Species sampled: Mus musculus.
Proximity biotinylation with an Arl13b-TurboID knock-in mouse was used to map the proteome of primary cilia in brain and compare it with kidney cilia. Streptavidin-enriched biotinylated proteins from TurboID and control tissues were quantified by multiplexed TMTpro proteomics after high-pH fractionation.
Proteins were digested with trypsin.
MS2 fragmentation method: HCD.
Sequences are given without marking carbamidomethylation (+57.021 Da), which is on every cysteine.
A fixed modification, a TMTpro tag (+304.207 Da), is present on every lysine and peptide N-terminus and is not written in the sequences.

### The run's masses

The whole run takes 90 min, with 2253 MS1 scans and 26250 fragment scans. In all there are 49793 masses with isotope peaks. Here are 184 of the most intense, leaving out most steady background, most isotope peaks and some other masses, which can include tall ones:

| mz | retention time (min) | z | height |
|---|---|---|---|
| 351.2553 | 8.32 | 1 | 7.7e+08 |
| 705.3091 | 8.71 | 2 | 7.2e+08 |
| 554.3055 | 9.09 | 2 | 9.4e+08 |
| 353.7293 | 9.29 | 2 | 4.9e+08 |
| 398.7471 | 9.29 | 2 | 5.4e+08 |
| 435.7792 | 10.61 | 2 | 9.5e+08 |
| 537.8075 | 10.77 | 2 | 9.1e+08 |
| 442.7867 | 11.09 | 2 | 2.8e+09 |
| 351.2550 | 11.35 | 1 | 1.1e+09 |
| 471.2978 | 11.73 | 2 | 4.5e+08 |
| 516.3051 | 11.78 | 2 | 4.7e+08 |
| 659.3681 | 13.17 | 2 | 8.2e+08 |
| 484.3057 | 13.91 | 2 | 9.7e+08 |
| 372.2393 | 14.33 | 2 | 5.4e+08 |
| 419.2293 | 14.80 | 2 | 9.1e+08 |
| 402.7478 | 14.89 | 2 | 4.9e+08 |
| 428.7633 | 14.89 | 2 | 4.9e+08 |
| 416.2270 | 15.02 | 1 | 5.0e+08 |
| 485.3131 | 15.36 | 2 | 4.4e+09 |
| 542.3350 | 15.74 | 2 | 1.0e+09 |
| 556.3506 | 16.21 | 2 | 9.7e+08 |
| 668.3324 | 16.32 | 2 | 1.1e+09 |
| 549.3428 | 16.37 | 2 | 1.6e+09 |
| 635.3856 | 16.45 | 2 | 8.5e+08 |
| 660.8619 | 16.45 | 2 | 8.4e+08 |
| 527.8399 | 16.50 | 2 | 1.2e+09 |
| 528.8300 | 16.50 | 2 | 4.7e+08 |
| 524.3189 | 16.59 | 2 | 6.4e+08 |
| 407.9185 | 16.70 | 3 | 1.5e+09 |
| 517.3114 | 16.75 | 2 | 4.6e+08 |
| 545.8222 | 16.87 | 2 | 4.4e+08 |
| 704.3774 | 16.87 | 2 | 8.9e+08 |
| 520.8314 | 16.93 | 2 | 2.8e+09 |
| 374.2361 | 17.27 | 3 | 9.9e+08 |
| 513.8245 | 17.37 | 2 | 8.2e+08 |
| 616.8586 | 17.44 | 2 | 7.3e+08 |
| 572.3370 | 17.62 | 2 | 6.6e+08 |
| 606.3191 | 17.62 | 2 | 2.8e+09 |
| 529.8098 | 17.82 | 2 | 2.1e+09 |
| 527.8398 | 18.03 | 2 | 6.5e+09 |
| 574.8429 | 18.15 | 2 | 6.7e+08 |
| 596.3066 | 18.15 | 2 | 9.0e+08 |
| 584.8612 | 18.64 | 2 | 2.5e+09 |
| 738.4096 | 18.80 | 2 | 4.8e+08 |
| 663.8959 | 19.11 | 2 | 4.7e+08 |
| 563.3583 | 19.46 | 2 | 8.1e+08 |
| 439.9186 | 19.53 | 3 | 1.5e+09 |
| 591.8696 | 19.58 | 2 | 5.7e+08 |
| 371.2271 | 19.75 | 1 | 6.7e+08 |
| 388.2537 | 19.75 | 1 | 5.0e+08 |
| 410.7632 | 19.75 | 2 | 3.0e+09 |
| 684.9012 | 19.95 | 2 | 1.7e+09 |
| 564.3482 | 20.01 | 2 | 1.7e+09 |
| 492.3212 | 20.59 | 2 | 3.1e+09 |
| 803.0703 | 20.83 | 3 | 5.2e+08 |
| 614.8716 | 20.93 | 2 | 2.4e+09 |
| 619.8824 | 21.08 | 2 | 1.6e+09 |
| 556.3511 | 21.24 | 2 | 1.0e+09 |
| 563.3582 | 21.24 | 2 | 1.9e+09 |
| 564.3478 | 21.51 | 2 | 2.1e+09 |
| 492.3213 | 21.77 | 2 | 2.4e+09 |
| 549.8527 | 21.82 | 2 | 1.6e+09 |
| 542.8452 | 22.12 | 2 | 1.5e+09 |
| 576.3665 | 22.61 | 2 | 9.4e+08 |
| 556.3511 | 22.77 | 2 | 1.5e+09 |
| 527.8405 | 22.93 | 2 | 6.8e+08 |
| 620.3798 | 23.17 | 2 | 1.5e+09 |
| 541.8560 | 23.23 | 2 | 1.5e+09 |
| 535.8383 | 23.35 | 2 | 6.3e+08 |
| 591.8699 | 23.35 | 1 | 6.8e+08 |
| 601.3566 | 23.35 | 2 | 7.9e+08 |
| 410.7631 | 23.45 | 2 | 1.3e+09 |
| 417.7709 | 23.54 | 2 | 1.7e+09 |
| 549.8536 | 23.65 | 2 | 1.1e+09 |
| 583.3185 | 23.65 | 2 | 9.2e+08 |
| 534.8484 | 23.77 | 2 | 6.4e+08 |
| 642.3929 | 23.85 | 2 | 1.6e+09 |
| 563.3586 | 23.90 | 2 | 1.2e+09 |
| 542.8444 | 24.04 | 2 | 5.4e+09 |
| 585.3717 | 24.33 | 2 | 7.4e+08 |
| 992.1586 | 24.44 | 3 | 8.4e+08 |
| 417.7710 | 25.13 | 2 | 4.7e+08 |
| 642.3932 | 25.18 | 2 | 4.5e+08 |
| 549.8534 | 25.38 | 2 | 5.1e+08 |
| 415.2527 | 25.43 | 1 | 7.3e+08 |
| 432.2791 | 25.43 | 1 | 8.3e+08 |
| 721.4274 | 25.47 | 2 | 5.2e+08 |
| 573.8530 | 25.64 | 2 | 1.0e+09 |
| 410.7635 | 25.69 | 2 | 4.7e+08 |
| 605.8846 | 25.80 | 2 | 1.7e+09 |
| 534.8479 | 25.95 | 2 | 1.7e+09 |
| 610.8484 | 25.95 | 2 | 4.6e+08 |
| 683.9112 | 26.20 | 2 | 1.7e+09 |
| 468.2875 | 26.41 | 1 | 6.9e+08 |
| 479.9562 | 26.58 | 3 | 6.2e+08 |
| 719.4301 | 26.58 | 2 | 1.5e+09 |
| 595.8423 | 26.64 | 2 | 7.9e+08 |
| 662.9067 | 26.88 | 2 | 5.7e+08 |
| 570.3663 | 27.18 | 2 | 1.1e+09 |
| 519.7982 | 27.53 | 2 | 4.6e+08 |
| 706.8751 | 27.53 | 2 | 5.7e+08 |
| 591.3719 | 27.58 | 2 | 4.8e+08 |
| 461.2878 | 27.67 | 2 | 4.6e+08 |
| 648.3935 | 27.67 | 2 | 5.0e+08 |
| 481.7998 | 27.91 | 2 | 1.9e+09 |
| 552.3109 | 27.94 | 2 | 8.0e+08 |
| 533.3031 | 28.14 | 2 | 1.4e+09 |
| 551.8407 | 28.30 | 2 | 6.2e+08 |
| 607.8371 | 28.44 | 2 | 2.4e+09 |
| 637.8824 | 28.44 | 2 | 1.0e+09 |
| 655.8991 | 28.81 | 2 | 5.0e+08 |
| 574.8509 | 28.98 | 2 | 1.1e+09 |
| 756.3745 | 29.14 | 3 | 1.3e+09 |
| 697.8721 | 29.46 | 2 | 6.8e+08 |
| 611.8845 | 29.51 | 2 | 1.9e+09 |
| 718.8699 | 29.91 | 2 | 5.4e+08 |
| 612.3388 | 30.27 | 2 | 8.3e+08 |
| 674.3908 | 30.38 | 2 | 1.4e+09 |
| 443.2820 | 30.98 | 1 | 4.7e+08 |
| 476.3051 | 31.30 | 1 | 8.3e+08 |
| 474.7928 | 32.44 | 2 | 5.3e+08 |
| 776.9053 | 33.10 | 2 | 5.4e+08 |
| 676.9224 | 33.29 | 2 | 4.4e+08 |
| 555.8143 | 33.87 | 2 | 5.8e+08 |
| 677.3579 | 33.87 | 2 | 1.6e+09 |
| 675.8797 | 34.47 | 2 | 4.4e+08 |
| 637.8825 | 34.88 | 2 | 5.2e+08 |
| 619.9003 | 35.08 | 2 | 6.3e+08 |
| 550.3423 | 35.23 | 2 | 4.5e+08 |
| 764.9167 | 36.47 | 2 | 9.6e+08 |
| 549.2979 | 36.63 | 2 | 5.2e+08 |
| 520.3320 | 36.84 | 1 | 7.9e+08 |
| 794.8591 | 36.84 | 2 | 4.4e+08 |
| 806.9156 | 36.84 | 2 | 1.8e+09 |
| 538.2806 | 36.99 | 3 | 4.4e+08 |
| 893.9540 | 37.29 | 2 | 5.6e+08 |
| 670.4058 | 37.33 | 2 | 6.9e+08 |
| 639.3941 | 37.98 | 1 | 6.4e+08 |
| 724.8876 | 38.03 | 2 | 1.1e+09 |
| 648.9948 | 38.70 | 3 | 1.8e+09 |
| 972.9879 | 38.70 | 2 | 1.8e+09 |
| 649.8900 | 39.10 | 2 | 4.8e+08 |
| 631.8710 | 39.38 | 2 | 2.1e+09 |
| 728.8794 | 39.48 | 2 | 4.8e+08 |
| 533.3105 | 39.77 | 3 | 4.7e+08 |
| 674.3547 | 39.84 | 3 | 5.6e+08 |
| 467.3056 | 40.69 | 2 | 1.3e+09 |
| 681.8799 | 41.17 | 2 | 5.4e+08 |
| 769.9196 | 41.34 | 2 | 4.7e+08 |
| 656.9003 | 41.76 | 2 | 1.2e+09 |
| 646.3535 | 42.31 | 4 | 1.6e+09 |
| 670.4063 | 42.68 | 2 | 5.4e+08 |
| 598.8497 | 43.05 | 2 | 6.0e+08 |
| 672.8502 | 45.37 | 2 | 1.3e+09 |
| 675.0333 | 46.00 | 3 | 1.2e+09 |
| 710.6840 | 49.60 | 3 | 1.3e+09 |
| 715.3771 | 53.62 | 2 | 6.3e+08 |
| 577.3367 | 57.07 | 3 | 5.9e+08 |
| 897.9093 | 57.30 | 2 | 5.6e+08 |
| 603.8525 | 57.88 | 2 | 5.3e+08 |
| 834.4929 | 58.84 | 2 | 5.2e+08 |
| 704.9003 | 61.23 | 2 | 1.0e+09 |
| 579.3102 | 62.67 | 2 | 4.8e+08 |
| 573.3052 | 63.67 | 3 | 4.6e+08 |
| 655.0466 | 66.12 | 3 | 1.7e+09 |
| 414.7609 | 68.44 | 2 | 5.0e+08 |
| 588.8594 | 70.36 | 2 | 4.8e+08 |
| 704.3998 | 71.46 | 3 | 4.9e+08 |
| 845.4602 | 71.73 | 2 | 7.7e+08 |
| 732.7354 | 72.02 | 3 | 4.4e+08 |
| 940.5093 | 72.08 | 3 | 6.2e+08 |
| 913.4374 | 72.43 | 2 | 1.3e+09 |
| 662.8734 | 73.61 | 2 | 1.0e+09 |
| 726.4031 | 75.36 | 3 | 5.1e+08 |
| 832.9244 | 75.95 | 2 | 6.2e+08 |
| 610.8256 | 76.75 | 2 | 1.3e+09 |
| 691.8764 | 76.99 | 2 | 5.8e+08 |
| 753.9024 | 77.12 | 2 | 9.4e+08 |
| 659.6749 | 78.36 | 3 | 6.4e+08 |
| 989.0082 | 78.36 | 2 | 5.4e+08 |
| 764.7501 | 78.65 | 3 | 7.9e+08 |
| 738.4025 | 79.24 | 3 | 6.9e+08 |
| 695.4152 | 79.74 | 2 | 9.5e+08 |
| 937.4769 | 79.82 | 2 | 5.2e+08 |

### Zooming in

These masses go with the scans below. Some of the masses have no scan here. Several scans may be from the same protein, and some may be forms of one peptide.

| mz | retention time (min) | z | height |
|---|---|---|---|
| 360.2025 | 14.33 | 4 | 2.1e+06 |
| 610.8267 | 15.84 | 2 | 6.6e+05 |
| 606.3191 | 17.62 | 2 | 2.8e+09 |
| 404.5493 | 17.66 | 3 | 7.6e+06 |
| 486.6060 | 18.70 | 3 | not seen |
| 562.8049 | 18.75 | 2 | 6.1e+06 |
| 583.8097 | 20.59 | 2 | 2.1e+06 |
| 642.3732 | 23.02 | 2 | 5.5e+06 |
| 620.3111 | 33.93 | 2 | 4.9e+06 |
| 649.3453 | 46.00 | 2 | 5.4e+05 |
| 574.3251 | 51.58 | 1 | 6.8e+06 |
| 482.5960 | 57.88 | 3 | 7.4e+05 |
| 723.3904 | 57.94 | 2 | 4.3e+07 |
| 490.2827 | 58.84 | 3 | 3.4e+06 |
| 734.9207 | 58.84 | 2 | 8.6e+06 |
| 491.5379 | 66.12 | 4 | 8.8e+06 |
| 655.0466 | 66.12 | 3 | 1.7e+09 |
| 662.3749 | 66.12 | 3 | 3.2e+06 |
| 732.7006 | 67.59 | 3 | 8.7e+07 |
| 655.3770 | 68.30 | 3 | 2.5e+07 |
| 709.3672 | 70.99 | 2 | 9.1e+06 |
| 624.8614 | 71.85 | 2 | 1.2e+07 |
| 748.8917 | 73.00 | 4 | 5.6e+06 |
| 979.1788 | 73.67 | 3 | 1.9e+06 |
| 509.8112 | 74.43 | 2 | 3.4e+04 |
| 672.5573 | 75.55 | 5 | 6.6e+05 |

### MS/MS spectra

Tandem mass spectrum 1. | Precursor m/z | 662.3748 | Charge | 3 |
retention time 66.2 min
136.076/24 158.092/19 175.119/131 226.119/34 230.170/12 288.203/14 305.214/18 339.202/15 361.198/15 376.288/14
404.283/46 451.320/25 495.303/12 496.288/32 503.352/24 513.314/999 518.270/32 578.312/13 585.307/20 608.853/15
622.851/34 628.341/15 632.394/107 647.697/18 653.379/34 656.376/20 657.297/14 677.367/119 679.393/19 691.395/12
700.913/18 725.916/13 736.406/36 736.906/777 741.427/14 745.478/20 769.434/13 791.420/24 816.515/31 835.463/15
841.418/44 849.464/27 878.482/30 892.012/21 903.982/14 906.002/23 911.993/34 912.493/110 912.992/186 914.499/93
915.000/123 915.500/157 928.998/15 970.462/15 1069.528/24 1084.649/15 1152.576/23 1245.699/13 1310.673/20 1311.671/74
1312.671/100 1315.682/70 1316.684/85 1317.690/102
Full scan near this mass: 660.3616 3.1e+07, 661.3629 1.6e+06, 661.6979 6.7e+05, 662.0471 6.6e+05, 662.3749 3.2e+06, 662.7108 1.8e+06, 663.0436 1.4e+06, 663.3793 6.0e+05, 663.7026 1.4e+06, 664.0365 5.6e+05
Candidate sequences: unknown

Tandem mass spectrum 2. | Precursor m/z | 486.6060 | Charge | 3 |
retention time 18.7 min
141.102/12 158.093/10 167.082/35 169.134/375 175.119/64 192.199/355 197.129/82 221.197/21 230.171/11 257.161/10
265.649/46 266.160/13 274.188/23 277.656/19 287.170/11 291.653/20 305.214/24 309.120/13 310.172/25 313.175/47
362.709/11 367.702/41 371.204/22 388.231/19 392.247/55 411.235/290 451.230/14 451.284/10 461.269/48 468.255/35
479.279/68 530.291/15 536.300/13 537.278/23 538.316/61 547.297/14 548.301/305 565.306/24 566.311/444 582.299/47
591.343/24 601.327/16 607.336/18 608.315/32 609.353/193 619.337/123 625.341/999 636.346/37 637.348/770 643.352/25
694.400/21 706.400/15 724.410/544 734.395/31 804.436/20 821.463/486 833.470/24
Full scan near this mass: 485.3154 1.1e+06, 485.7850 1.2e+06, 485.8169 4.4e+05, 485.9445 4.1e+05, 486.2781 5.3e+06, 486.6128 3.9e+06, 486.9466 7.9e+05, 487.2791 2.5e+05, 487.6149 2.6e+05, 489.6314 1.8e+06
Candidate sequences:
* SSSAPVAS[-18.0106]PNVR | 0.90
From: Pyruvate carboxylase, mitochondrial (Pc, Q05920)
Marked peaks: y1+ (175.119), y2+ (274.188), y3+ (388.231), y5++ (277.656), y6+ (625.341), y6++ (313.175), y7+ (724.410), y7++ (362.709), y8+ (821.463), y8++ (411.235), b1+ (392.247), b2+ (479.279), b3+ (566.311), b4+ (637.348), b5+ (734.395), b6+ (833.470), y1-NH3+ (158.093), y2-NH3+ (257.161), y3-NH3+ (371.204), y4-NH3+ (468.255), y5-NH3+ (537.278), y6-H2O+ (607.336), y6-NH3+ (608.315), y7-H2O+ (706.400), y8-NH3+ (804.436), b2-H2O+ (461.269), b3-H2O+ (548.301), b4-H2O+ (619.337), a2+ (451.284), a3+ (538.316), a4+ (609.353), internal S[-18.0106]P (167.082), internal PV-CO (169.134), internal PV (197.129), cleaved tag (305.214)

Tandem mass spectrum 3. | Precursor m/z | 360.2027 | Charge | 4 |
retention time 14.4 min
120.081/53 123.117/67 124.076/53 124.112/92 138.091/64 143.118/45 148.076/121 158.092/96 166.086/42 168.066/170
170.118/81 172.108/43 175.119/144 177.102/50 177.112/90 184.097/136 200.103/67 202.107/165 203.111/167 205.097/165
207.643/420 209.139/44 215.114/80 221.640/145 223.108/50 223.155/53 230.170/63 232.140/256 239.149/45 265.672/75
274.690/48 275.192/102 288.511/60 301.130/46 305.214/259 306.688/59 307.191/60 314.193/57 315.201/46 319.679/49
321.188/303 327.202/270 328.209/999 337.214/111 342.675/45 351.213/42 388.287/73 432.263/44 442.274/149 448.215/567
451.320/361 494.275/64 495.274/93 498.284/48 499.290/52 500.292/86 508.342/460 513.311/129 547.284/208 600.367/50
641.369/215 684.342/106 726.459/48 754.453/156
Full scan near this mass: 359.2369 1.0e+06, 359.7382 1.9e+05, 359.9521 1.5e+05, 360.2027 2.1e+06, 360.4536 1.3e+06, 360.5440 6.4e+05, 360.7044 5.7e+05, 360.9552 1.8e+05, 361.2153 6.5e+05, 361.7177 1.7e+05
Candidate sequences:
* HAQIHVSEGR | 0.99
From: Pyruvate carboxylase, mitochondrial (Pc, Q05920)
Marked peaks: y1+ (175.119), y2+ (232.140), y4+ (448.215), y5+ (547.284), y6+ (684.342), y6++ (342.675), b1+ (442.274), b1++ (221.640), b2+ (513.311), b3+ (641.369), b3++ (321.188), b4+ (754.453), y1-NH3+ (158.092), y2-NH3+ (215.114), a4+ (726.459), cleaved tag (305.214)

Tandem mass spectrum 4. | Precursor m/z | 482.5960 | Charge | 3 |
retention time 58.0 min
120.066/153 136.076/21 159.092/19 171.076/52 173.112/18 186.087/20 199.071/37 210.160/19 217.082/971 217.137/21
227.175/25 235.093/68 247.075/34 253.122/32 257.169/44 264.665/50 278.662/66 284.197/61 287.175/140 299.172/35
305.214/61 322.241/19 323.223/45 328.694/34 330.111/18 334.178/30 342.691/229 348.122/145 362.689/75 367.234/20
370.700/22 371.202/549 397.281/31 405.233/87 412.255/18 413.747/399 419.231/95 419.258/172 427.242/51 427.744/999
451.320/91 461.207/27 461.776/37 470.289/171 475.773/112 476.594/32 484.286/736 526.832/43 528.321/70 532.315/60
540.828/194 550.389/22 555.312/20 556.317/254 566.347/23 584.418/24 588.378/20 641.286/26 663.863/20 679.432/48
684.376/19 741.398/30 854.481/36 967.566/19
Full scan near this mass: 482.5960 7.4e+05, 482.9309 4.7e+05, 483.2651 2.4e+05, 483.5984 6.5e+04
Candidate sequences:
* NHQGLLLMDT | 0.99
From: Pyruvate carboxylase, mitochondrial (Pc, Q05920)
Marked peaks: y1+ (120.066), y2+ (235.093), b1+ (419.258), b2+ (556.317), b2++ (278.662), b3+ (684.376), b3++ (342.691), b4+ (741.398), b4++ (371.202), b5+ (854.481), b5++ (427.744), b6+ (967.566), b6++ (484.286), b7++ (540.828), b9++ (663.863), y2-H2O+ (217.082), y3-H2O+ (348.122), y4-H2O+ (461.207), b3-NH3++ (334.178), b4-NH3++ (362.689), b5-NH3++ (419.231), b6-NH3++ (475.773), b7-NH3++ (532.315), a2+ (528.321), precursor-H2O+++ (476.594), internal QG (186.087), internal LL (227.175), internal MD (247.075), internal GLL (284.197), internal QGL (299.172), internal GLLL (397.281), internal QGLL (412.255), cleaved tag (305.214)

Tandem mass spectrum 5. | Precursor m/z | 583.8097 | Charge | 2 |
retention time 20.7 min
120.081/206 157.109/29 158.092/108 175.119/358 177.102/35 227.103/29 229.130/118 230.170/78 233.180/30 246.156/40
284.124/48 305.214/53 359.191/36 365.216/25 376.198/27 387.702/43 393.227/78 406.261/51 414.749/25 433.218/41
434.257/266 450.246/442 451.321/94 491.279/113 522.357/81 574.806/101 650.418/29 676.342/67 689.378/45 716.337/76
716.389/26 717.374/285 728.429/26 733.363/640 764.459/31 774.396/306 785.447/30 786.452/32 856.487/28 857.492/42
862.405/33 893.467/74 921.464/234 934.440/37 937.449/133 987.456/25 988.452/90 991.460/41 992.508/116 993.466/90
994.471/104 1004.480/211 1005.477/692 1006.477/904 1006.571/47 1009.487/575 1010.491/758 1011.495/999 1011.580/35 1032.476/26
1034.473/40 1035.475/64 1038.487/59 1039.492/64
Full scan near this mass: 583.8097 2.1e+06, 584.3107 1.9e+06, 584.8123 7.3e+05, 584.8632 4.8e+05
Candidate sequences:
* EGPEGFAR | 0.99
From: Pyruvate carboxylase, mitochondrial (Pc, Q05920)
Marked peaks: y1+ (175.119), y2+ (246.156), y3+ (393.227), y4+ (450.246), y6+ (676.342), y7+ (733.363), b1+ (434.257), b2+ (491.279), b4+ (717.374), b5+ (774.396), b6+ (921.464), b7+ (992.508), y1-H2O+ (157.109), y1-NH3+ (158.092), y2-NH3+ (229.130), y3-NH3+ (376.198), y4-NH3+ (433.218), y7-NH3+ (716.337), a1+ (406.261), a4+ (689.378), a6+ (893.467), precursor-H2O++ (574.806), internal GPE (284.124), F immonium (120.081), cleaved tag (305.214)

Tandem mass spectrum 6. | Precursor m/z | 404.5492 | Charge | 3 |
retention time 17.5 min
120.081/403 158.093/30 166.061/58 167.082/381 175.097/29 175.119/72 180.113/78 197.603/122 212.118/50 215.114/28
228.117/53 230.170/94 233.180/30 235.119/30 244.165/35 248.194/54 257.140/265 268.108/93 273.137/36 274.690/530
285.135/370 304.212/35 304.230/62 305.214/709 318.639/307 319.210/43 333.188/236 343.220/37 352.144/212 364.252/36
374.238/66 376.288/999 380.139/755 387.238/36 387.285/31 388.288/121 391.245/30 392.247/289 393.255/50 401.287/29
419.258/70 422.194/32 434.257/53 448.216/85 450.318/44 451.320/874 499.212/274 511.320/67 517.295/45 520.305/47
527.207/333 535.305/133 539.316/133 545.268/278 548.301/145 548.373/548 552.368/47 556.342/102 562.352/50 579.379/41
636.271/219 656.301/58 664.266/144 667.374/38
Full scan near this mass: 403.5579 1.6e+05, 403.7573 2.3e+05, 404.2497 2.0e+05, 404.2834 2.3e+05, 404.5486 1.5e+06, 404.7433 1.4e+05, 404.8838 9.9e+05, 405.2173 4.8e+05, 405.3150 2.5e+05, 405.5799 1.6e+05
Candidate sequences:
* SFQPDTGR | 0.98
From: Pyruvate carboxylase, mitochondrial (Pc, Q05920)
Marked peaks: y1+ (175.119), y3+ (333.188), y4+ (448.216), y5+ (545.268), y5++ (273.137), b1+ (392.247), b2+ (539.316), b3+ (667.374), y1-NH3+ (158.093), y2-NH3+ (215.114), y6-NH3+ (656.301), a1+ (364.252), a2+ (511.320), F immonium (120.081), cleaved tag (305.214)

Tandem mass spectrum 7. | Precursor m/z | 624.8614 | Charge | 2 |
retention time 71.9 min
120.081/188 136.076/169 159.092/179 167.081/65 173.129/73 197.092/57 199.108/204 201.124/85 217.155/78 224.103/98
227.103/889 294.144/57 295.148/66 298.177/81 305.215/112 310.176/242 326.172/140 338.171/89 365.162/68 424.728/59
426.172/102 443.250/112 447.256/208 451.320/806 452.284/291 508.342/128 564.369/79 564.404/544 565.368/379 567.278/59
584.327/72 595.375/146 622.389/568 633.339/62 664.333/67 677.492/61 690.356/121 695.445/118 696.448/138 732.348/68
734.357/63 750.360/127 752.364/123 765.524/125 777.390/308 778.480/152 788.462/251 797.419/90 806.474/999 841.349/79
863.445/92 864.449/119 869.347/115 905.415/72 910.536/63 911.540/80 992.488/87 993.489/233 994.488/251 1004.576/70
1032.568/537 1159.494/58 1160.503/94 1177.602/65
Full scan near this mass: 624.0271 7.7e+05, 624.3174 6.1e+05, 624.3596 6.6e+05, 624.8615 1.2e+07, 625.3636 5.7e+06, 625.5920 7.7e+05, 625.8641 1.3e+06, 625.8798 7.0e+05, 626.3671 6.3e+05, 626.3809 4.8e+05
Candidate sequences:
* FIGPSPEVV | 0.95
From: Pyruvate carboxylase, mitochondrial (Pc, Q05920)
Marked peaks: y2+ (217.155), y4+ (443.250), b1+ (452.284), b2+ (565.368), b3+ (622.389), b5+ (806.474), b7+ (1032.568), b5-H2O+ (788.462), a5+ (778.480), a7+ (1004.576), internal PEV (326.172), F immonium (120.081), cleaved tag (305.215)

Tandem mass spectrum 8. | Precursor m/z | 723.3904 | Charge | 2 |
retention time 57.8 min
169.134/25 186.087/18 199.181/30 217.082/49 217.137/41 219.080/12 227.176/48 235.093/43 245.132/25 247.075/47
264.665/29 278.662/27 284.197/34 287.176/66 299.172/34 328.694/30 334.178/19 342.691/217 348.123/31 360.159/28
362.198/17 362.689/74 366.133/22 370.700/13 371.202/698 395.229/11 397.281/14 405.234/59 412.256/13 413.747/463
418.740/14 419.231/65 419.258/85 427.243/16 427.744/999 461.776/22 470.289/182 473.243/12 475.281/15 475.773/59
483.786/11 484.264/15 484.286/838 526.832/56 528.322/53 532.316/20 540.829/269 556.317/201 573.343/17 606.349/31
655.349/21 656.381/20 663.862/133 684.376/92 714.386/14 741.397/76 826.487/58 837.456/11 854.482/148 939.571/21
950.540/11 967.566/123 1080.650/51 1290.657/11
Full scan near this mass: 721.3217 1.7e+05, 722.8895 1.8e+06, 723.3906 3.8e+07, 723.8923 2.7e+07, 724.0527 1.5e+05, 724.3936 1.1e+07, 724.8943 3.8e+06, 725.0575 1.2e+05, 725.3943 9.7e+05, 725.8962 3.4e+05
Same neutral mass as scan 4, at another charge and at about the same time. The peaks in common include scan 4's b4+, b5+, b5++, b6+, b6++, b7++, b9++ and y2+.
Candidate sequences:
* NHQGLLLMDT | 0.99
From: Pyruvate carboxylase, mitochondrial (Pc, Q05920)
Marked peaks: y2+ (235.093), y3+ (366.133), b1+ (419.258), b2+ (556.317), b3+ (684.376), b4+ (741.397), b5+ (854.482), b5++ (427.744), b6+ (967.566), b6++ (484.286), b7+ (1080.650), b7++ (540.829), b8++ (606.349), b9++ (663.862), y2-H2O+ (217.082), y3-H2O+ (348.123), b5-NH3+ (837.456), b5-H2O++ (418.740), b5-NH3++ (419.231), b6-NH3+ (950.540), b6-H2O++ (475.281), b6-NH3++ (475.773), b7-NH3++ (532.316), b9-NH3++ (655.349), a2+ (528.322), a3+ (656.381), a5+ (826.487), a6+ (939.571), precursor-H2O++ (714.386), internal QG (186.087), internal LL-CO (199.181), internal LM-CO (217.137), internal MD-CO (219.080), internal LL (227.176), internal LM (245.132), internal MD (247.075), internal GLL (284.197), internal QGL (299.172), internal LMD (360.159), internal GLLL (397.281), internal QGLL (412.256), internal LLMD (473.243)

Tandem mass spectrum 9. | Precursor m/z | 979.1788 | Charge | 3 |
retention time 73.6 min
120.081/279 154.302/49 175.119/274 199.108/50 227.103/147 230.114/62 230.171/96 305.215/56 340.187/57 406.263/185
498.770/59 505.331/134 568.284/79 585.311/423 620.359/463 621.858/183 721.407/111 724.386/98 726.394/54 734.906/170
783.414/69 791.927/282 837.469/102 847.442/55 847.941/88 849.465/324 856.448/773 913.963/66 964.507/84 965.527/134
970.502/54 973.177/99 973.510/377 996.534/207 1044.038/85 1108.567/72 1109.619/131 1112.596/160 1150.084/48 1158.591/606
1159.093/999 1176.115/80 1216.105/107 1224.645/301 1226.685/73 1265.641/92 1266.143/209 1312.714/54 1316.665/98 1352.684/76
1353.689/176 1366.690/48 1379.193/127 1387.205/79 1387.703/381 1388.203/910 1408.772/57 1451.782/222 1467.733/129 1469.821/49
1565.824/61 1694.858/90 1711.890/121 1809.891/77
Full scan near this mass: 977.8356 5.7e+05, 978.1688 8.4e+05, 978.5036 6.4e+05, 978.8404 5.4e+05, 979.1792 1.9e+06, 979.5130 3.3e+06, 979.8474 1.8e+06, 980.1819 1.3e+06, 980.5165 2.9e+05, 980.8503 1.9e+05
Candidate sequences:
* TVDTQFIDENPELFQLRPAQNR | 0.99
From: Pyruvate carboxylase, mitochondrial (Pc, Q05920)
Marked peaks: y1+ (175.119), y5+ (585.311), y10++ (621.858), y12++ (734.906), y13++ (791.927), y14+ (1711.890), y14++ (856.448), y15++ (913.963), y16++ (970.502), y17++ (1044.038), y19++ (1158.591), y20++ (1216.105), y21++ (1265.641), b1+ (406.263), b2+ (505.331), b3+ (620.359), b4+ (721.407), b5+ (849.465), b6+ (996.534), b7+ (1109.619), b8+ (1224.645), b9+ (1353.689), b10+ (1467.733), b17++ (1176.115), y5-NH3+ (568.284), y6-NH3+ (724.386), y7-NH3+ (837.469), y8-NH3+ (965.527), y9-NH3+ (1112.596), y12-NH3+ (1451.782), y12-NH3++ (726.394), y13-NH3+ (1565.824), y13-NH3++ (783.414), y14-NH3+ (1694.858), y14-H2O++ (847.442), y14-NH3++ (847.941), y15-NH3+ (1809.891), y19-NH3++ (1150.084), precursor-H2O+++ (973.177), precursor-NH3+++ (973.510), internal PE-CO (199.108), internal PE (227.103), internal TQ (230.114), internal PEL (340.187), F immonium (120.081), cleaved tag (305.215), y19++ M+1 (1159.093), y21++ M+1 (1266.143)

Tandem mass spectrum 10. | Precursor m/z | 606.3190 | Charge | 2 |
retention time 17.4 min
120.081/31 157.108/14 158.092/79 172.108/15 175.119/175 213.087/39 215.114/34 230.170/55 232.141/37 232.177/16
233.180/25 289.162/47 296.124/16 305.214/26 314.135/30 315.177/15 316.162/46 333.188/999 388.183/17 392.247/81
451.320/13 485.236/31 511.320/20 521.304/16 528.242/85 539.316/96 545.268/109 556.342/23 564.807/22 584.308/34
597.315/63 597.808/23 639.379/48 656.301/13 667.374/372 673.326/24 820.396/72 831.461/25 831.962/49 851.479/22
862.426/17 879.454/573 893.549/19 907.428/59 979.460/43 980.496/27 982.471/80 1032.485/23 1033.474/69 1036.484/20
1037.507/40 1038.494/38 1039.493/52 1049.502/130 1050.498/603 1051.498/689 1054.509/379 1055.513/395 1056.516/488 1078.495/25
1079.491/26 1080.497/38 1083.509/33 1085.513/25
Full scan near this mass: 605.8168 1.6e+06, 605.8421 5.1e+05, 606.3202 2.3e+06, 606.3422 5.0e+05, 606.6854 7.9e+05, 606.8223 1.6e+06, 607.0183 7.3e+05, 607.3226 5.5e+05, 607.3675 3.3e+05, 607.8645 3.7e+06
Same neutral mass as scan 6, in a different charge state and at about the same time. Recurring here: scan 6's b1+, b2+, b3+, y1+, y3+ and y5+.
Candidate sequences:
* SFQPDTGR | 0.99
From: Pyruvate carboxylase, mitochondrial (Pc, Q05920)
Marked peaks: y1+ (175.119), y2+ (232.141), y3+ (333.188), y5+ (545.268), y6+ (673.326), y7+ (820.396), b1+ (392.247), b2+ (539.316), b3+ (667.374), b5+ (879.454), b6+ (980.496), y1-H2O+ (157.108), y1-NH3+ (158.092), y2-NH3+ (215.114), y3-H2O+ (315.177), y3-NH3+ (316.162), y5-NH3+ (528.242), y6-NH3+ (656.301), b2-H2O+ (521.304), b5-NH3+ (862.426), a2+ (511.320), a3+ (639.379), precursor-H2O++ (597.315), precursor-NH3++ (597.808), internal PD (213.087), internal PDT-H2O (296.124), internal PDT (314.135), F immonium (120.081), cleaved tag (305.214)

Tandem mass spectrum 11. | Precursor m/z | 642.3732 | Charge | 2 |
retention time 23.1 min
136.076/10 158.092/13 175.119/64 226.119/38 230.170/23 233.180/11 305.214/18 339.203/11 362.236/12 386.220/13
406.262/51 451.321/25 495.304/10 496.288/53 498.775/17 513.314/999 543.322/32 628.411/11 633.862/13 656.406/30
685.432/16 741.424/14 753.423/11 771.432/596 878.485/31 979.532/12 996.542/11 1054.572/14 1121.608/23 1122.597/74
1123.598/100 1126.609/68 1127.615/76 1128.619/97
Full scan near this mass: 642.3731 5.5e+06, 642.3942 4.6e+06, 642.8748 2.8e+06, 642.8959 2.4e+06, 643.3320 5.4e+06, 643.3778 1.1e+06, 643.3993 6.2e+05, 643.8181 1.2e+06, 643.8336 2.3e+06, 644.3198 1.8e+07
Candidate sequences:
* THLDPQLR | 0.99
From: Pyruvate carboxylase, mitochondrial (Pc, Q05920)
Marked peaks: y1+ (175.119), y4+ (513.314), y6+ (741.424), y7+ (878.485), b1+ (406.262), b2+ (543.322), b3+ (656.406), b4+ (771.432), b4++ (386.220), b6+ (996.542), b6++ (498.775), y1-NH3+ (158.092), y4-H2O+ (495.304), y4-NH3+ (496.288), b4-H2O+ (753.423), a3+ (628.411), precursor-NH3++ (633.862), internal PQ (226.119), internal PQL (339.203), cleaved tag (305.214)

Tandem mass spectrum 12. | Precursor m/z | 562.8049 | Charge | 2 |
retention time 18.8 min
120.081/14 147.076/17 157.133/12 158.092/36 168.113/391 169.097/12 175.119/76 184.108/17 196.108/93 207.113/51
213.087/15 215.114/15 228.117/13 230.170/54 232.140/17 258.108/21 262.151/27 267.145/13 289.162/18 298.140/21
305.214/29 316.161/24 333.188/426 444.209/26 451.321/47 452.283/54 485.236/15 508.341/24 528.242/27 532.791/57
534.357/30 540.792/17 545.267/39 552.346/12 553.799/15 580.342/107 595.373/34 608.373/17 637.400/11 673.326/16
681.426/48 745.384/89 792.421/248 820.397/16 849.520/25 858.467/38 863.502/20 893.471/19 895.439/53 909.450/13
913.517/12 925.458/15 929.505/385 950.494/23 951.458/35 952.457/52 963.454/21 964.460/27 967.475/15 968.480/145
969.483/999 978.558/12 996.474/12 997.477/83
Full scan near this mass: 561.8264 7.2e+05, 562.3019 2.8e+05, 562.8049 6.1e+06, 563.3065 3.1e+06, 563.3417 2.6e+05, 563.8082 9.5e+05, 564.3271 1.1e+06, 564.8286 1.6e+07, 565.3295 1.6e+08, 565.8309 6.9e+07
Relative to scan 10, this peptide measures about 87.03 Da lighter. Recurring here: that scan's y1+, y2+, y3+, y5+ and y6+. Moved by the same mass: scan 10's b2+ to 452.283 (b1+ here), b3+ to 580.342 (b2+ here), b5+ to 792.421 (b4+ here), b6+ to 893.471 (b5+ here).
Candidate sequences:
* FQPDTGR | 0.95
From: Pyruvate carboxylase, mitochondrial (Pc, Q05920)
Marked peaks: y1+ (175.119), y2+ (232.140), y3+ (333.188), y5+ (545.267), y6+ (673.326), b1+ (452.283), b2+ (580.342), b4+ (792.421), b5+ (893.471), b6+ (950.494), y1-NH3+ (158.092), y2-NH3+ (215.114), y3-NH3+ (316.161), y5-NH3+ (528.242), a2+ (552.346), precursor-H2O++ (553.799), F immonium (120.081), cleaved tag (305.214)

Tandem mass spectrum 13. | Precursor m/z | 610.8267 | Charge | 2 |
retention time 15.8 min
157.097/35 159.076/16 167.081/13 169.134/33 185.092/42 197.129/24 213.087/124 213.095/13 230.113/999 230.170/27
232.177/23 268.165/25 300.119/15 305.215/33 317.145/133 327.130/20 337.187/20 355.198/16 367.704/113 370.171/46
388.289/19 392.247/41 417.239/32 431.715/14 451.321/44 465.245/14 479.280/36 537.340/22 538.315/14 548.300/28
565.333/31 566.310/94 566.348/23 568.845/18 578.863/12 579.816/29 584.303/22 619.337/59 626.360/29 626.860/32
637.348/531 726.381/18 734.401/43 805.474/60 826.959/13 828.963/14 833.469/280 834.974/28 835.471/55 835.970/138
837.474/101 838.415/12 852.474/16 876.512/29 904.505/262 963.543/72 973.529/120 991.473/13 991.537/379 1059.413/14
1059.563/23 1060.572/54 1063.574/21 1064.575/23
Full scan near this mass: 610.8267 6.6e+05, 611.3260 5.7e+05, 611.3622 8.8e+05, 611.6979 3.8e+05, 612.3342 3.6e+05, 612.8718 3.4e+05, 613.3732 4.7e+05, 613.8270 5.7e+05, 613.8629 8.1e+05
Against scan 2, this peptide measures about 237.16 Da lighter. Shared peaks include that scan's b1+, b2+, b3+, b4+, b5+ and b6+. Moved by the same mass: that scan's y8+ to 584.303 (y6+ here).
Candidate sequences:
* SSSAPVASPN | 0.99
From: Pyruvate carboxylase, mitochondrial (Pc, Q05920)
Marked peaks: y2+ (230.113), y3+ (317.145), y6+ (584.303), b1+ (392.247), b2+ (479.280), b3+ (566.310), b4+ (637.348), b5+ (734.401), b6+ (833.469), b7+ (904.505), b8+ (991.537), y2-NH3+ (213.087), y3-NH3+ (300.119), y4-H2O+ (370.171), b3-H2O+ (548.300), b4-H2O+ (619.337), b8-H2O+ (973.529), a3+ (538.315), a6+ (805.474), a7+ (876.512), a8+ (963.543), internal SP-CO (157.097), internal SA (159.076), internal SP-H2O (167.081), internal PV-CO (169.134), internal SP (185.092), internal PV (197.129), internal APV (268.165), internal SAPV (355.198), cleaved tag (305.215)

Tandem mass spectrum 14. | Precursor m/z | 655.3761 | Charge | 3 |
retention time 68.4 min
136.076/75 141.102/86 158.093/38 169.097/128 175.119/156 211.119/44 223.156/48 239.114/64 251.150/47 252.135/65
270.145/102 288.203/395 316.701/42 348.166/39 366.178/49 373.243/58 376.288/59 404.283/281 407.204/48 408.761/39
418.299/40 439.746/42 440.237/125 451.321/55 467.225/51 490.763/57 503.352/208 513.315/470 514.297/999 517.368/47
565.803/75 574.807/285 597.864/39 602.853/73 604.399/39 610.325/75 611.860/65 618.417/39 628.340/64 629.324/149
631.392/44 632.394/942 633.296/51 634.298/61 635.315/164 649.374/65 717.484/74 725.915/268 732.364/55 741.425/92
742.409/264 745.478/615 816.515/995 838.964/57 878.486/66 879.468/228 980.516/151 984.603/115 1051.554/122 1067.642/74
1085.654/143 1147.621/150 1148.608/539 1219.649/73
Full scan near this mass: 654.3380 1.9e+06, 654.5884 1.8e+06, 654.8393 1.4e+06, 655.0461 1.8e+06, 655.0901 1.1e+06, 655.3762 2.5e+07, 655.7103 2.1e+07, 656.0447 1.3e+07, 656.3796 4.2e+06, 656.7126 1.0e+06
Candidate sequences:
* VVEIAPATHLDPQ[+0.9840]LR | 0.98
From: Pyruvate carboxylase, mitochondrial (Pc, Q05920)
Marked peaks: y1+ (175.119), y2+ (288.203), y4+ (514.297), y5+ (629.324), y6+ (742.409), y7+ (879.468), y7++ (440.237), y8+ (980.516), y8++ (490.763), y9+ (1051.554), y10+ (1148.608), y10++ (574.807), y11+ (1219.649), y11++ (610.325), b1+ (404.283), b2+ (503.352), b3+ (632.394), b4+ (745.478), b5+ (816.515), b7+ (984.603), b8+ (1085.654), b9++ (611.860), b11++ (725.915), b13++ (838.964), y1-NH3+ (158.093), y10-H2O++ (565.803), b8-H2O+ (1067.642), b9-H2O++ (602.853), a1+ (376.288), a3+ (604.399), a4+ (717.484), precursor-H2O+++ (649.374), internal AP-CO (141.102), internal AP (169.097), internal TH-CO (211.119), internal HL-CO (223.156), internal TH (239.114), internal HL (251.150), internal PAT-H2O (252.135), internal PAT (270.145), internal HLD (366.178), internal PATH (407.204), internal THLD (467.225), internal PATHLD (635.315)

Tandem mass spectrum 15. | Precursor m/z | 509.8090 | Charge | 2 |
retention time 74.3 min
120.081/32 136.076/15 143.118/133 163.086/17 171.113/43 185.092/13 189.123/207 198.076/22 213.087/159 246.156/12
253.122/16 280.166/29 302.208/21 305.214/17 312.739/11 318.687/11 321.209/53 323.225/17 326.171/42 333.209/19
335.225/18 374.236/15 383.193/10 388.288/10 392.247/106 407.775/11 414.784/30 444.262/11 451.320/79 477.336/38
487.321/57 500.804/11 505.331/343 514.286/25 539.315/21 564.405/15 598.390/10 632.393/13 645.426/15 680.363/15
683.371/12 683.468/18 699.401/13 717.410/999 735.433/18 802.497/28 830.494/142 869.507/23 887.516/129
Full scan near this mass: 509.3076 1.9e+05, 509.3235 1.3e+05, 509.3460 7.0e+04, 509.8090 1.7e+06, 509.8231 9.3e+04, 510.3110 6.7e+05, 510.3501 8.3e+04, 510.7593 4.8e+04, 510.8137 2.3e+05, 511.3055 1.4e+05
Candidate sequences:
* SLPDLGL | 0.95
From: Pyruvate carboxylase, mitochondrial (Pc, Q05920)
Marked peaks: y2+ (189.123), y3+ (302.208), y5+ (514.286), b1+ (392.247), b2+ (505.331), b4+ (717.410), b5+ (830.494), b6+ (887.516), y2-H2O+ (171.113), b2-H2O+ (487.321), b4-H2O+ (699.401), b6-H2O+ (869.507), a2+ (477.336), a5+ (802.497), precursor-H2O++ (500.804), internal PD-CO (185.092), internal PD (213.087), internal LPD (326.171), internal PDLG (383.193), cleaved tag (305.214)

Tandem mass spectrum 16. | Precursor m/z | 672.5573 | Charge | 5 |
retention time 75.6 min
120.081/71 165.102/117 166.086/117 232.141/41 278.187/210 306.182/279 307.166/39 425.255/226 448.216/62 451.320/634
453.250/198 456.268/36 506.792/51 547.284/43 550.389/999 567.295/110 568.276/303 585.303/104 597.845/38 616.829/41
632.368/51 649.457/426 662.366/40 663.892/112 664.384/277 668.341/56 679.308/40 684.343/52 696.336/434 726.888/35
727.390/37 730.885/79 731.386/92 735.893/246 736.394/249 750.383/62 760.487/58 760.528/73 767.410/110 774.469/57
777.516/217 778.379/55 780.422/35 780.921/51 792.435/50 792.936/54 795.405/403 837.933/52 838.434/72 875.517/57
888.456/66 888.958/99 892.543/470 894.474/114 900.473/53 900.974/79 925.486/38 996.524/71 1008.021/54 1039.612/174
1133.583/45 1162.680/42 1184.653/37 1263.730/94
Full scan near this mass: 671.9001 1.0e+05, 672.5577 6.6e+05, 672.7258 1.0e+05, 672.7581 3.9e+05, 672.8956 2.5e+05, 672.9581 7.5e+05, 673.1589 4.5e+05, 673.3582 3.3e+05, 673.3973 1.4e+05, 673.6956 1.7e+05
Compared with scan 3, the neutral mass is about 1920.97 Da heavier. Shared peaks include that scan's y2+, y4+, y5+ and y6+.
Candidate sequences:
* LQVEHTVTEEITDVDLVHAQIHVSEGR | 0.99
From: Pyruvate carboxylase, mitochondrial (Pc, Q05920)
Marked peaks: y2+ (232.141), y4+ (448.216), y5+ (547.284), y6+ (684.343), y8+ (925.486), y9+ (996.524), y10+ (1133.583), y10++ (567.295), y11++ (616.829), y13++ (730.885), y14++ (780.422), y15++ (837.933), y16++ (888.456), b4+ (774.469), b5++ (456.268), b6++ (506.792), b10++ (735.893), b11++ (792.435), b13++ (900.473), b8-H2O++ (597.845), b9-H2O++ (662.366), b10-H2O++ (726.888), b10-H2O++ M+1 (727.390), y13++ M+1 (731.386), b10++ M+1 (736.394), y14++ M+1 (780.921), b11++ M+1 (792.936), y15++ M+1 (838.434), y16++ M+1 (888.958), b13++ M+1 (900.974)

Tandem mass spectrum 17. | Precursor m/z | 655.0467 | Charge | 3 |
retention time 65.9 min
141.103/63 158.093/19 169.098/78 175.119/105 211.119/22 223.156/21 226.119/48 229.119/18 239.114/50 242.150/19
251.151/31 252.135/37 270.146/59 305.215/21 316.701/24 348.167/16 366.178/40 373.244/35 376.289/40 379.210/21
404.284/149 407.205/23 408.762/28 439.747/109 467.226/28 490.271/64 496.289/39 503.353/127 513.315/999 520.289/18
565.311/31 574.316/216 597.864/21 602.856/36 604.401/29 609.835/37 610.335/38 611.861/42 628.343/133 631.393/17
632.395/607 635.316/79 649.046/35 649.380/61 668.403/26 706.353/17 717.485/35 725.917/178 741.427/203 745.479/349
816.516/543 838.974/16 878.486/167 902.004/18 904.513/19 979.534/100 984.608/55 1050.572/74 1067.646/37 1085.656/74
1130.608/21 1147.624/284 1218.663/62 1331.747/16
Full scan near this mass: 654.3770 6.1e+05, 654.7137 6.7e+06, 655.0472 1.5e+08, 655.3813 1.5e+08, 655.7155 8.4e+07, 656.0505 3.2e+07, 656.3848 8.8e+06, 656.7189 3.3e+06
Against scan 14, the neutral mass is about 0.99 Da lighter. The peaks in common include that scan's b3+, b4+, b5+, b7+, b8+, b9++, b11++ and y1+. Shifted by that mass, divided by the ion's charge: that scan's y4+ to 513.315, y5+ to 628.343, y6+ to 741.427, y7+ to 878.486, y7++ to 439.747.
Candidate sequences:
* VVEIAPATHLDPQLR | 0.99
From: Pyruvate carboxylase, mitochondrial (Pc, Q05920)
Marked peaks: y1+ (175.119), y4+ (513.315), y5+ (628.343), y6+ (741.427), y7+ (878.486), y7++ (439.747), y8+ (979.534), y8++ (490.271), y9+ (1050.572), y10+ (1147.624), y10++ (574.316), y11+ (1218.663), y11++ (609.835), y12+ (1331.747), b1+ (404.284), b2+ (503.353), b3+ (632.395), b4+ (745.479), b5+ (816.516), b7+ (984.608), b8+ (1085.656), b9++ (611.861), b10++ (668.403), b11++ (725.917), y1-NH3+ (158.093), y4-NH3+ (496.289), y5-H2O+ (610.335), y10-NH3+ (1130.608), y10-H2O++ (565.311), b8-H2O+ (1067.646), b9-H2O++ (602.856), a1+ (376.289), a3+ (604.401), a4+ (717.485), precursor-H2O+++ (649.046), precursor-NH3+++ (649.380), internal AP-CO (141.103), internal AP (169.098), internal TH-CO (211.119), internal HL-CO (223.156), internal PQ (226.119), internal VE (229.119), internal TH (239.114), internal QL (242.150), internal HL (251.151), internal PAT-H2O (252.135), internal PAT (270.146), internal HLD (366.178), internal PATH (407.205), internal THLD (467.226), internal PATHL (520.289), internal PATHLD (635.316), cleaved tag (305.215)

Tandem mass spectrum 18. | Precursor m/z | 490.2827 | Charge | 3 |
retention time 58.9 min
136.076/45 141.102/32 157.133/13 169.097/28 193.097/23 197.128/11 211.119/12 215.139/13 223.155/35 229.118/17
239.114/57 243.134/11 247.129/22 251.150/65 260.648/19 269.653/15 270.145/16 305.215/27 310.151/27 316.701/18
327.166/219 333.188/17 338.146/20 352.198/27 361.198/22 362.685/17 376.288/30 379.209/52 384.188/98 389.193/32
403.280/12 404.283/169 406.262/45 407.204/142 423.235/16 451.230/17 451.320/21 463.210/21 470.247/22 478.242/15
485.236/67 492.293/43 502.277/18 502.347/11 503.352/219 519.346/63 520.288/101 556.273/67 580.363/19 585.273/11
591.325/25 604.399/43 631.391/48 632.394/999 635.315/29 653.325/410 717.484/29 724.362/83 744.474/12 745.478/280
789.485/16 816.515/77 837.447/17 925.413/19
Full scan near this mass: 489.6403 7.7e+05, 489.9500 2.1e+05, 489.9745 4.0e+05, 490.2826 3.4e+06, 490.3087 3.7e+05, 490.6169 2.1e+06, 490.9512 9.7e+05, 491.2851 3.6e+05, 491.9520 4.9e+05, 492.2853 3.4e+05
Relative to scan 17, this peptide measures about 494.29 Da lighter. Recurring here: scan 17's b1+, b2+, b3+, b4+ and b5+. Shifted by that mass: that scan's y6+ to 247.129 (y2+ here), y7+ to 384.188 (y3+ here), y8+ to 485.236 (y4+ here), y9+ to 556.273 (y5+ here), y10+ to 653.325 (y6+ here).
Candidate sequences:
* VVEIAPATHLD | 0.99
From: Pyruvate carboxylase, mitochondrial (Pc, Q05920)
Marked peaks: y2+ (247.129), y3+ (384.188), y4+ (485.236), y5+ (556.273), y6+ (653.325), y6++ (327.166), y7+ (724.362), y7++ (362.685), y8+ (837.447), b1+ (404.283), b2+ (503.352), b3+ (632.394), b4+ (745.478), b5+ (816.515), y2-H2O+ (229.118), y6-H2O+ (635.315), a1+ (376.288), a3+ (604.399), a4+ (717.484), internal AP-CO (141.102), internal AP (169.097), internal TH-CO (211.119), internal EI-CO (215.139), internal HL-CO (223.155), internal TH (239.114), internal EI (243.134), internal HL (251.150), internal PAT (270.145), internal ATH (310.151), internal THL (352.198), internal PATH (407.204), internal ATHL (423.235), internal PATHL (520.288), cleaved tag (305.215)

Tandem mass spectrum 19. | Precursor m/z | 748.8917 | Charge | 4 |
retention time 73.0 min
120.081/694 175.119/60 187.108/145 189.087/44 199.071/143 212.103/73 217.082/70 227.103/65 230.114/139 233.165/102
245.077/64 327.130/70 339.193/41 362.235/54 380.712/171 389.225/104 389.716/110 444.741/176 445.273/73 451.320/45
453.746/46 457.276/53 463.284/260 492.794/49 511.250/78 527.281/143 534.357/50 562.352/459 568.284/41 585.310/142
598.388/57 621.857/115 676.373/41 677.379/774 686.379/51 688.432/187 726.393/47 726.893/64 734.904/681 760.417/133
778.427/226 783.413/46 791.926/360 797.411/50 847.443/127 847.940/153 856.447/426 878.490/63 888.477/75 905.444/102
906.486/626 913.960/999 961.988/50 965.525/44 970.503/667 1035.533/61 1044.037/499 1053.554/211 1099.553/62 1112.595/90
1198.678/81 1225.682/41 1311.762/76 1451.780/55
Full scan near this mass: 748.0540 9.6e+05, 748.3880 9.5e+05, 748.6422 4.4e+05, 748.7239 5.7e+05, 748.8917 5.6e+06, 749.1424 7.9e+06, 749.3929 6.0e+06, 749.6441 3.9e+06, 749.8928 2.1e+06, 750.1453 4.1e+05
Compared with scan 9, this peptide measures about 57.02 Da heavier. Recurring here: scan 9's y5+, y10++, y12++, y13++, y14++, y15++, y16++ and y17++. Shifted by that mass: that scan's b1+ to 463.284 (b2+ here), b2+ to 562.352 (b3+ here), b3+ to 677.379 (b4+ here), b4+ to 778.427 (b5+ here), b5+ to 906.486 (b6+ here).
Candidate sequences:
* GTVDTQFIDENPELFQLRPAQNR | 0.99
From: Pyruvate carboxylase, mitochondrial (Pc, Q05920)
Marked peaks: y1+ (175.119), y5+ (585.310), y10++ (621.857), y11++ (686.379), y12++ (734.904), y13++ (791.926), y14++ (856.447), y15++ (913.960), y16++ (970.503), y17++ (1044.037), b1+ (362.235), b2+ (463.284), b3+ (562.352), b4+ (677.379), b5+ (778.427), b6+ (906.486), b7+ (1053.554), y5-NH3+ (568.284), y8-NH3+ (965.525), y9-NH3+ (1112.595), y10-NH3+ (1225.682), y12-NH3+ (1451.780), y12-NH3++ (726.393), y13-NH3++ (783.413), y14-H2O++ (847.443), y14-NH3++ (847.940), y15-NH3++ (905.444), y16-NH3++ (961.988), y18-NH3++ (1099.553), b2-H2O+ (445.273), b5-H2O+ (760.417), b6-H2O+ (888.477), a3+ (534.357), a6+ (878.490), internal DT-CO (189.087), internal DT-H2O (199.071), internal NP (212.103), internal DT (217.082), internal PE (227.103), internal TQ (230.114), internal DE (245.077), F immonium (120.081), y12-NH3++ M+1 (726.893)

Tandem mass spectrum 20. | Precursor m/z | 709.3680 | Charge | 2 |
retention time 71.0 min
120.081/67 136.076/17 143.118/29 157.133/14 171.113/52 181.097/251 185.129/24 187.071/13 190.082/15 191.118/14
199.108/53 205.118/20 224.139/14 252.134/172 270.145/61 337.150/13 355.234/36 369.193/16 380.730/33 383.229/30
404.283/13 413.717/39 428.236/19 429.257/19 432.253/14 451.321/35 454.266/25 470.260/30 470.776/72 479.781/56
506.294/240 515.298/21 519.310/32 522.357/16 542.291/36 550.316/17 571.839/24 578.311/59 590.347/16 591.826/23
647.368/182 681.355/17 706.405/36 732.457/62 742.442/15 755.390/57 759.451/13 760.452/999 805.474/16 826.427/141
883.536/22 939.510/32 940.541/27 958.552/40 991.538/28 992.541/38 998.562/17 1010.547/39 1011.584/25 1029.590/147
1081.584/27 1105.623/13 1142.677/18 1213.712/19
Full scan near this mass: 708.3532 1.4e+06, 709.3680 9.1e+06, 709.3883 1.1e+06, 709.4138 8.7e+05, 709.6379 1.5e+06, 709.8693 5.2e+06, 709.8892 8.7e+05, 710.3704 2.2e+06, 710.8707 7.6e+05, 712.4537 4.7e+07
Candidate sequences:
* AYSEALAAFGN | 0.90
From: Pyruvate carboxylase, mitochondrial (Pc, Q05920)
Marked peaks: y2+ (190.082), y3+ (337.150), b4+ (755.390), b5+ (826.427), b6+ (939.510), b7+ (1010.547), b8+ (1081.584), b7-H2O+ (992.541), F immonium (120.081), Y immonium (136.076)

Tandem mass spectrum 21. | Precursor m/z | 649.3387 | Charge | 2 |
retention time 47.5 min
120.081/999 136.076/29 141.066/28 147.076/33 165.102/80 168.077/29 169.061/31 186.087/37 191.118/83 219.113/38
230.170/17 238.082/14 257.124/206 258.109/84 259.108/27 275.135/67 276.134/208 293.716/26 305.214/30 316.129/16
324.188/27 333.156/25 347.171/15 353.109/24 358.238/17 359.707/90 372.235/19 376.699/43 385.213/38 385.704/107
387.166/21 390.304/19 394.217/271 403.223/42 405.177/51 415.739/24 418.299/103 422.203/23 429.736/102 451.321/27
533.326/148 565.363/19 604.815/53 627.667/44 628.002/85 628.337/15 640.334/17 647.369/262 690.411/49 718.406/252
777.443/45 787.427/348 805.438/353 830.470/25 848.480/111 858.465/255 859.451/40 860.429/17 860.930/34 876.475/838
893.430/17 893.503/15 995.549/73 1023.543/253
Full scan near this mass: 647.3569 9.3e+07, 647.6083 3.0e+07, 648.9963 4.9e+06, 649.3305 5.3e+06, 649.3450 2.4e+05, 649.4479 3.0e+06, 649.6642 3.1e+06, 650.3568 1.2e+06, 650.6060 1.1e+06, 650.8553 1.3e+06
Candidate sequences:
* LDNASAFQGA | 0.99
From: Pyruvate carboxylase, mitochondrial (Pc, Q05920)
Marked peaks: y2+ (147.076), y3+ (275.135), y4+ (422.203), b1+ (418.299), b2+ (533.326), b3+ (647.369), b4+ (718.406), b5+ (805.438), b6+ (876.475), b7+ (1023.543), y3-H2O+ (257.124), y3-NH3+ (258.109), y4-NH3+ (405.177), b5-H2O+ (787.427), b6-H2O+ (858.465), b6-NH3+ (859.451), a1+ (390.304), a4+ (690.411), a5+ (777.443), a6+ (848.480), a7+ (995.549), precursor-H2O++ (640.334), internal NA (186.087), internal AF-CO (191.118), internal AF (219.113), internal FQ (276.134), internal FQG (333.156), internal AFQ (347.171), F immonium (120.081), cleaved tag (305.214)

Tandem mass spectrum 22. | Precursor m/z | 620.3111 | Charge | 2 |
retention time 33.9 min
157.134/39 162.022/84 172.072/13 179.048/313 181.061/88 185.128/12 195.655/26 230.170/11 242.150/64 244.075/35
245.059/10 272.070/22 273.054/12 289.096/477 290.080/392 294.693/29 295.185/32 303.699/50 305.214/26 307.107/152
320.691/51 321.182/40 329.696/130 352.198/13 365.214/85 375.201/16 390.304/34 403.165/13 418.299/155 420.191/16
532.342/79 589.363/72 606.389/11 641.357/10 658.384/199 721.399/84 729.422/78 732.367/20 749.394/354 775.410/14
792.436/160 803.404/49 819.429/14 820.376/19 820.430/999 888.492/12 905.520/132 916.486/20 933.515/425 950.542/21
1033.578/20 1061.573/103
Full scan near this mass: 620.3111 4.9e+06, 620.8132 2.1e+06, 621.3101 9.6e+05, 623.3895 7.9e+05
Candidate sequences:
* INGCAIQC | 0.99
From: Pyruvate carboxylase, mitochondrial (Pc, Q05920)
Marked peaks: y1+ (179.048), y2+ (307.107), y3+ (420.191), b1+ (418.299), b2+ (532.342), b3+ (589.363), b4+ (749.394), b5+ (820.430), b6+ (933.515), b7+ (1061.573), y2-H2O+ (289.096), y2-NH3+ (290.080), y3-NH3+ (403.165), b4-NH3+ (732.367), b5-NH3+ (803.404), b6-NH3+ (916.486), a1+ (390.304), a4+ (721.399), a5+ (792.436), a6+ (905.520), a7+ (1033.578), internal AI-CO (157.134), internal NG (172.072), internal AI (185.128), internal IQ (242.150), cleaved tag (305.214)

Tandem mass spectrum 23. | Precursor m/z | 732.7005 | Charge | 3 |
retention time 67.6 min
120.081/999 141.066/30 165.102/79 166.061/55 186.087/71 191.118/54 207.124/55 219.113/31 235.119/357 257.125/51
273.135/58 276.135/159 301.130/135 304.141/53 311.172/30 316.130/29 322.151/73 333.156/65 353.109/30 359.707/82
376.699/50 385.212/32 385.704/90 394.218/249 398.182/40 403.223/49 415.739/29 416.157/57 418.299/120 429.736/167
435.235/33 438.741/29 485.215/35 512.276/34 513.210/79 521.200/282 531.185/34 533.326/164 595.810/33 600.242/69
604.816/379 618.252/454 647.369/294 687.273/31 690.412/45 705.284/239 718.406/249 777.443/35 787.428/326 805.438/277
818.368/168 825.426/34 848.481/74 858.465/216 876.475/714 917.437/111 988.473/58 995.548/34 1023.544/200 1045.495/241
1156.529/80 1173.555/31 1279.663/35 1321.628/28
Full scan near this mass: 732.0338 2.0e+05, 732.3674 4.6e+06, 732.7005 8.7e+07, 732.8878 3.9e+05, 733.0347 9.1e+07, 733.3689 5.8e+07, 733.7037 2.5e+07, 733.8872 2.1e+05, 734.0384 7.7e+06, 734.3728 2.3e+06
Relative to scan 21, this peptide measures about 898.42 Da heavier. The peaks in common include scan 21's b1+, b2+, b3+, b4+, b5+, b6+ and b7+. Moved by the same mass: scan 21's y2+ to 1045.495 (y10+ here), y3+ to 1173.555 (y11+ here).
Candidate sequences:
* LDNASAFQGAVISPHYDS | 0.99
From: Pyruvate carboxylase, mitochondrial (Pc, Q05920)
Marked peaks: y4+ (521.200), y5+ (618.252), y6+ (705.284), y7+ (818.368), y8+ (917.437), y9+ (988.473), y10+ (1045.495), y11+ (1173.555), b1+ (418.299), b2+ (533.326), b3+ (647.369), b4+ (718.406), b5+ (805.438), b6+ (876.475), b7+ (1023.544), b10+ (1279.663), y5-H2O+ (600.242), y6-H2O+ (687.273), y11-NH3+ (1156.529), b5-H2O+ (787.428), b6-H2O+ (858.465), a4+ (690.412), a5+ (777.443), a6+ (848.481), a7+ (995.548), internal NA (186.087), internal AF-CO (191.118), internal PH-CO (207.124), internal AF (219.113), internal PH (235.119), internal QGA (257.125), internal HY-CO (273.135), internal FQ (276.135), internal HY (301.130), internal SPH-H2O (304.141), internal SPH (322.151), internal FQG (333.156), internal PHY (398.182), internal HYD (416.157), internal ISPH (435.235), internal SPHY (485.215), internal PHYD (513.210), F immonium (120.081)

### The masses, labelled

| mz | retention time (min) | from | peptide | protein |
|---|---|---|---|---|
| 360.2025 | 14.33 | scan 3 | HAQIHVSEGR | Pc |
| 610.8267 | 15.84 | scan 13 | SSSAPVASPN | Pc |
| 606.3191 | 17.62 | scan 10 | SFQPDTGR | Pc |
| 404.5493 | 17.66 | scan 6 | SFQPDTGR | Pc |
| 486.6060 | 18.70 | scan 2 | SSSAPVAS[-18.0106]PNVR | Pc |
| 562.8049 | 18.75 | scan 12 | FQPDTGR | Pc |
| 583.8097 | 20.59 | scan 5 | EGPEGFAR | Pc |
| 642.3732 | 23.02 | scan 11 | THLDPQLR | Pc |
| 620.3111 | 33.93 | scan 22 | INGCAIQC | Pc |
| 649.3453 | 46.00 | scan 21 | LDNASAFQGA | Pc |
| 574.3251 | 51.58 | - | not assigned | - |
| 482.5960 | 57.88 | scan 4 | NHQGLLLMDT | Pc |
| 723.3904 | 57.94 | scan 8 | NHQGLLLMDT | Pc |
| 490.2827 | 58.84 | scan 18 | VVEIAPATHLD | Pc |
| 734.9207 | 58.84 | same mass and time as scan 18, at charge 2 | VVEIAPATHLD | Pc |
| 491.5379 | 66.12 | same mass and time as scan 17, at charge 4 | VVEIAPATHLDPQLR | Pc |
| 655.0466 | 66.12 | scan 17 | VVEIAPATHLDPQLR | Pc |
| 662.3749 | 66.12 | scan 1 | not assigned | - |
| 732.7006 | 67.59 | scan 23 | LDNASAFQGAVISPHYDS | Pc |
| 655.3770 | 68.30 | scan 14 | VVEIAPATHLDPQ[+0.9840]LR | Pc |
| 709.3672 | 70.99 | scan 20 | AYSEALAAFGN | Pc |
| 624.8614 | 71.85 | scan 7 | FIGPSPEVV | Pc |
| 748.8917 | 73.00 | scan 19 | GTVDTQFIDENPELFQLRPAQNR | Pc |
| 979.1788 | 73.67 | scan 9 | TVDTQFIDENPELFQLRPAQNR | Pc |
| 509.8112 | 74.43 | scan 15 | SLPDLGL | Pc |
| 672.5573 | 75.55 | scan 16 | LQVEHTVTEEITDVDLVHAQIHVSEGR | Pc |

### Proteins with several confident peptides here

- Scans 2, 3, 4, 5, 6, 7, 8, 9, 10, 11, 12, 13, 14, 15, 16, 17, 18, 19, 20, 21, 22 and 23: 19 peptides of Pyruvate carboxylase, mitochondrial (Pc, Q05920). These scans cover residues 19-30, 138-146, 220-230, 274-288, 329-362, 369-376, 386-393, 407-424, 474-496, 548-555 and 559-568 of its 1178 residues.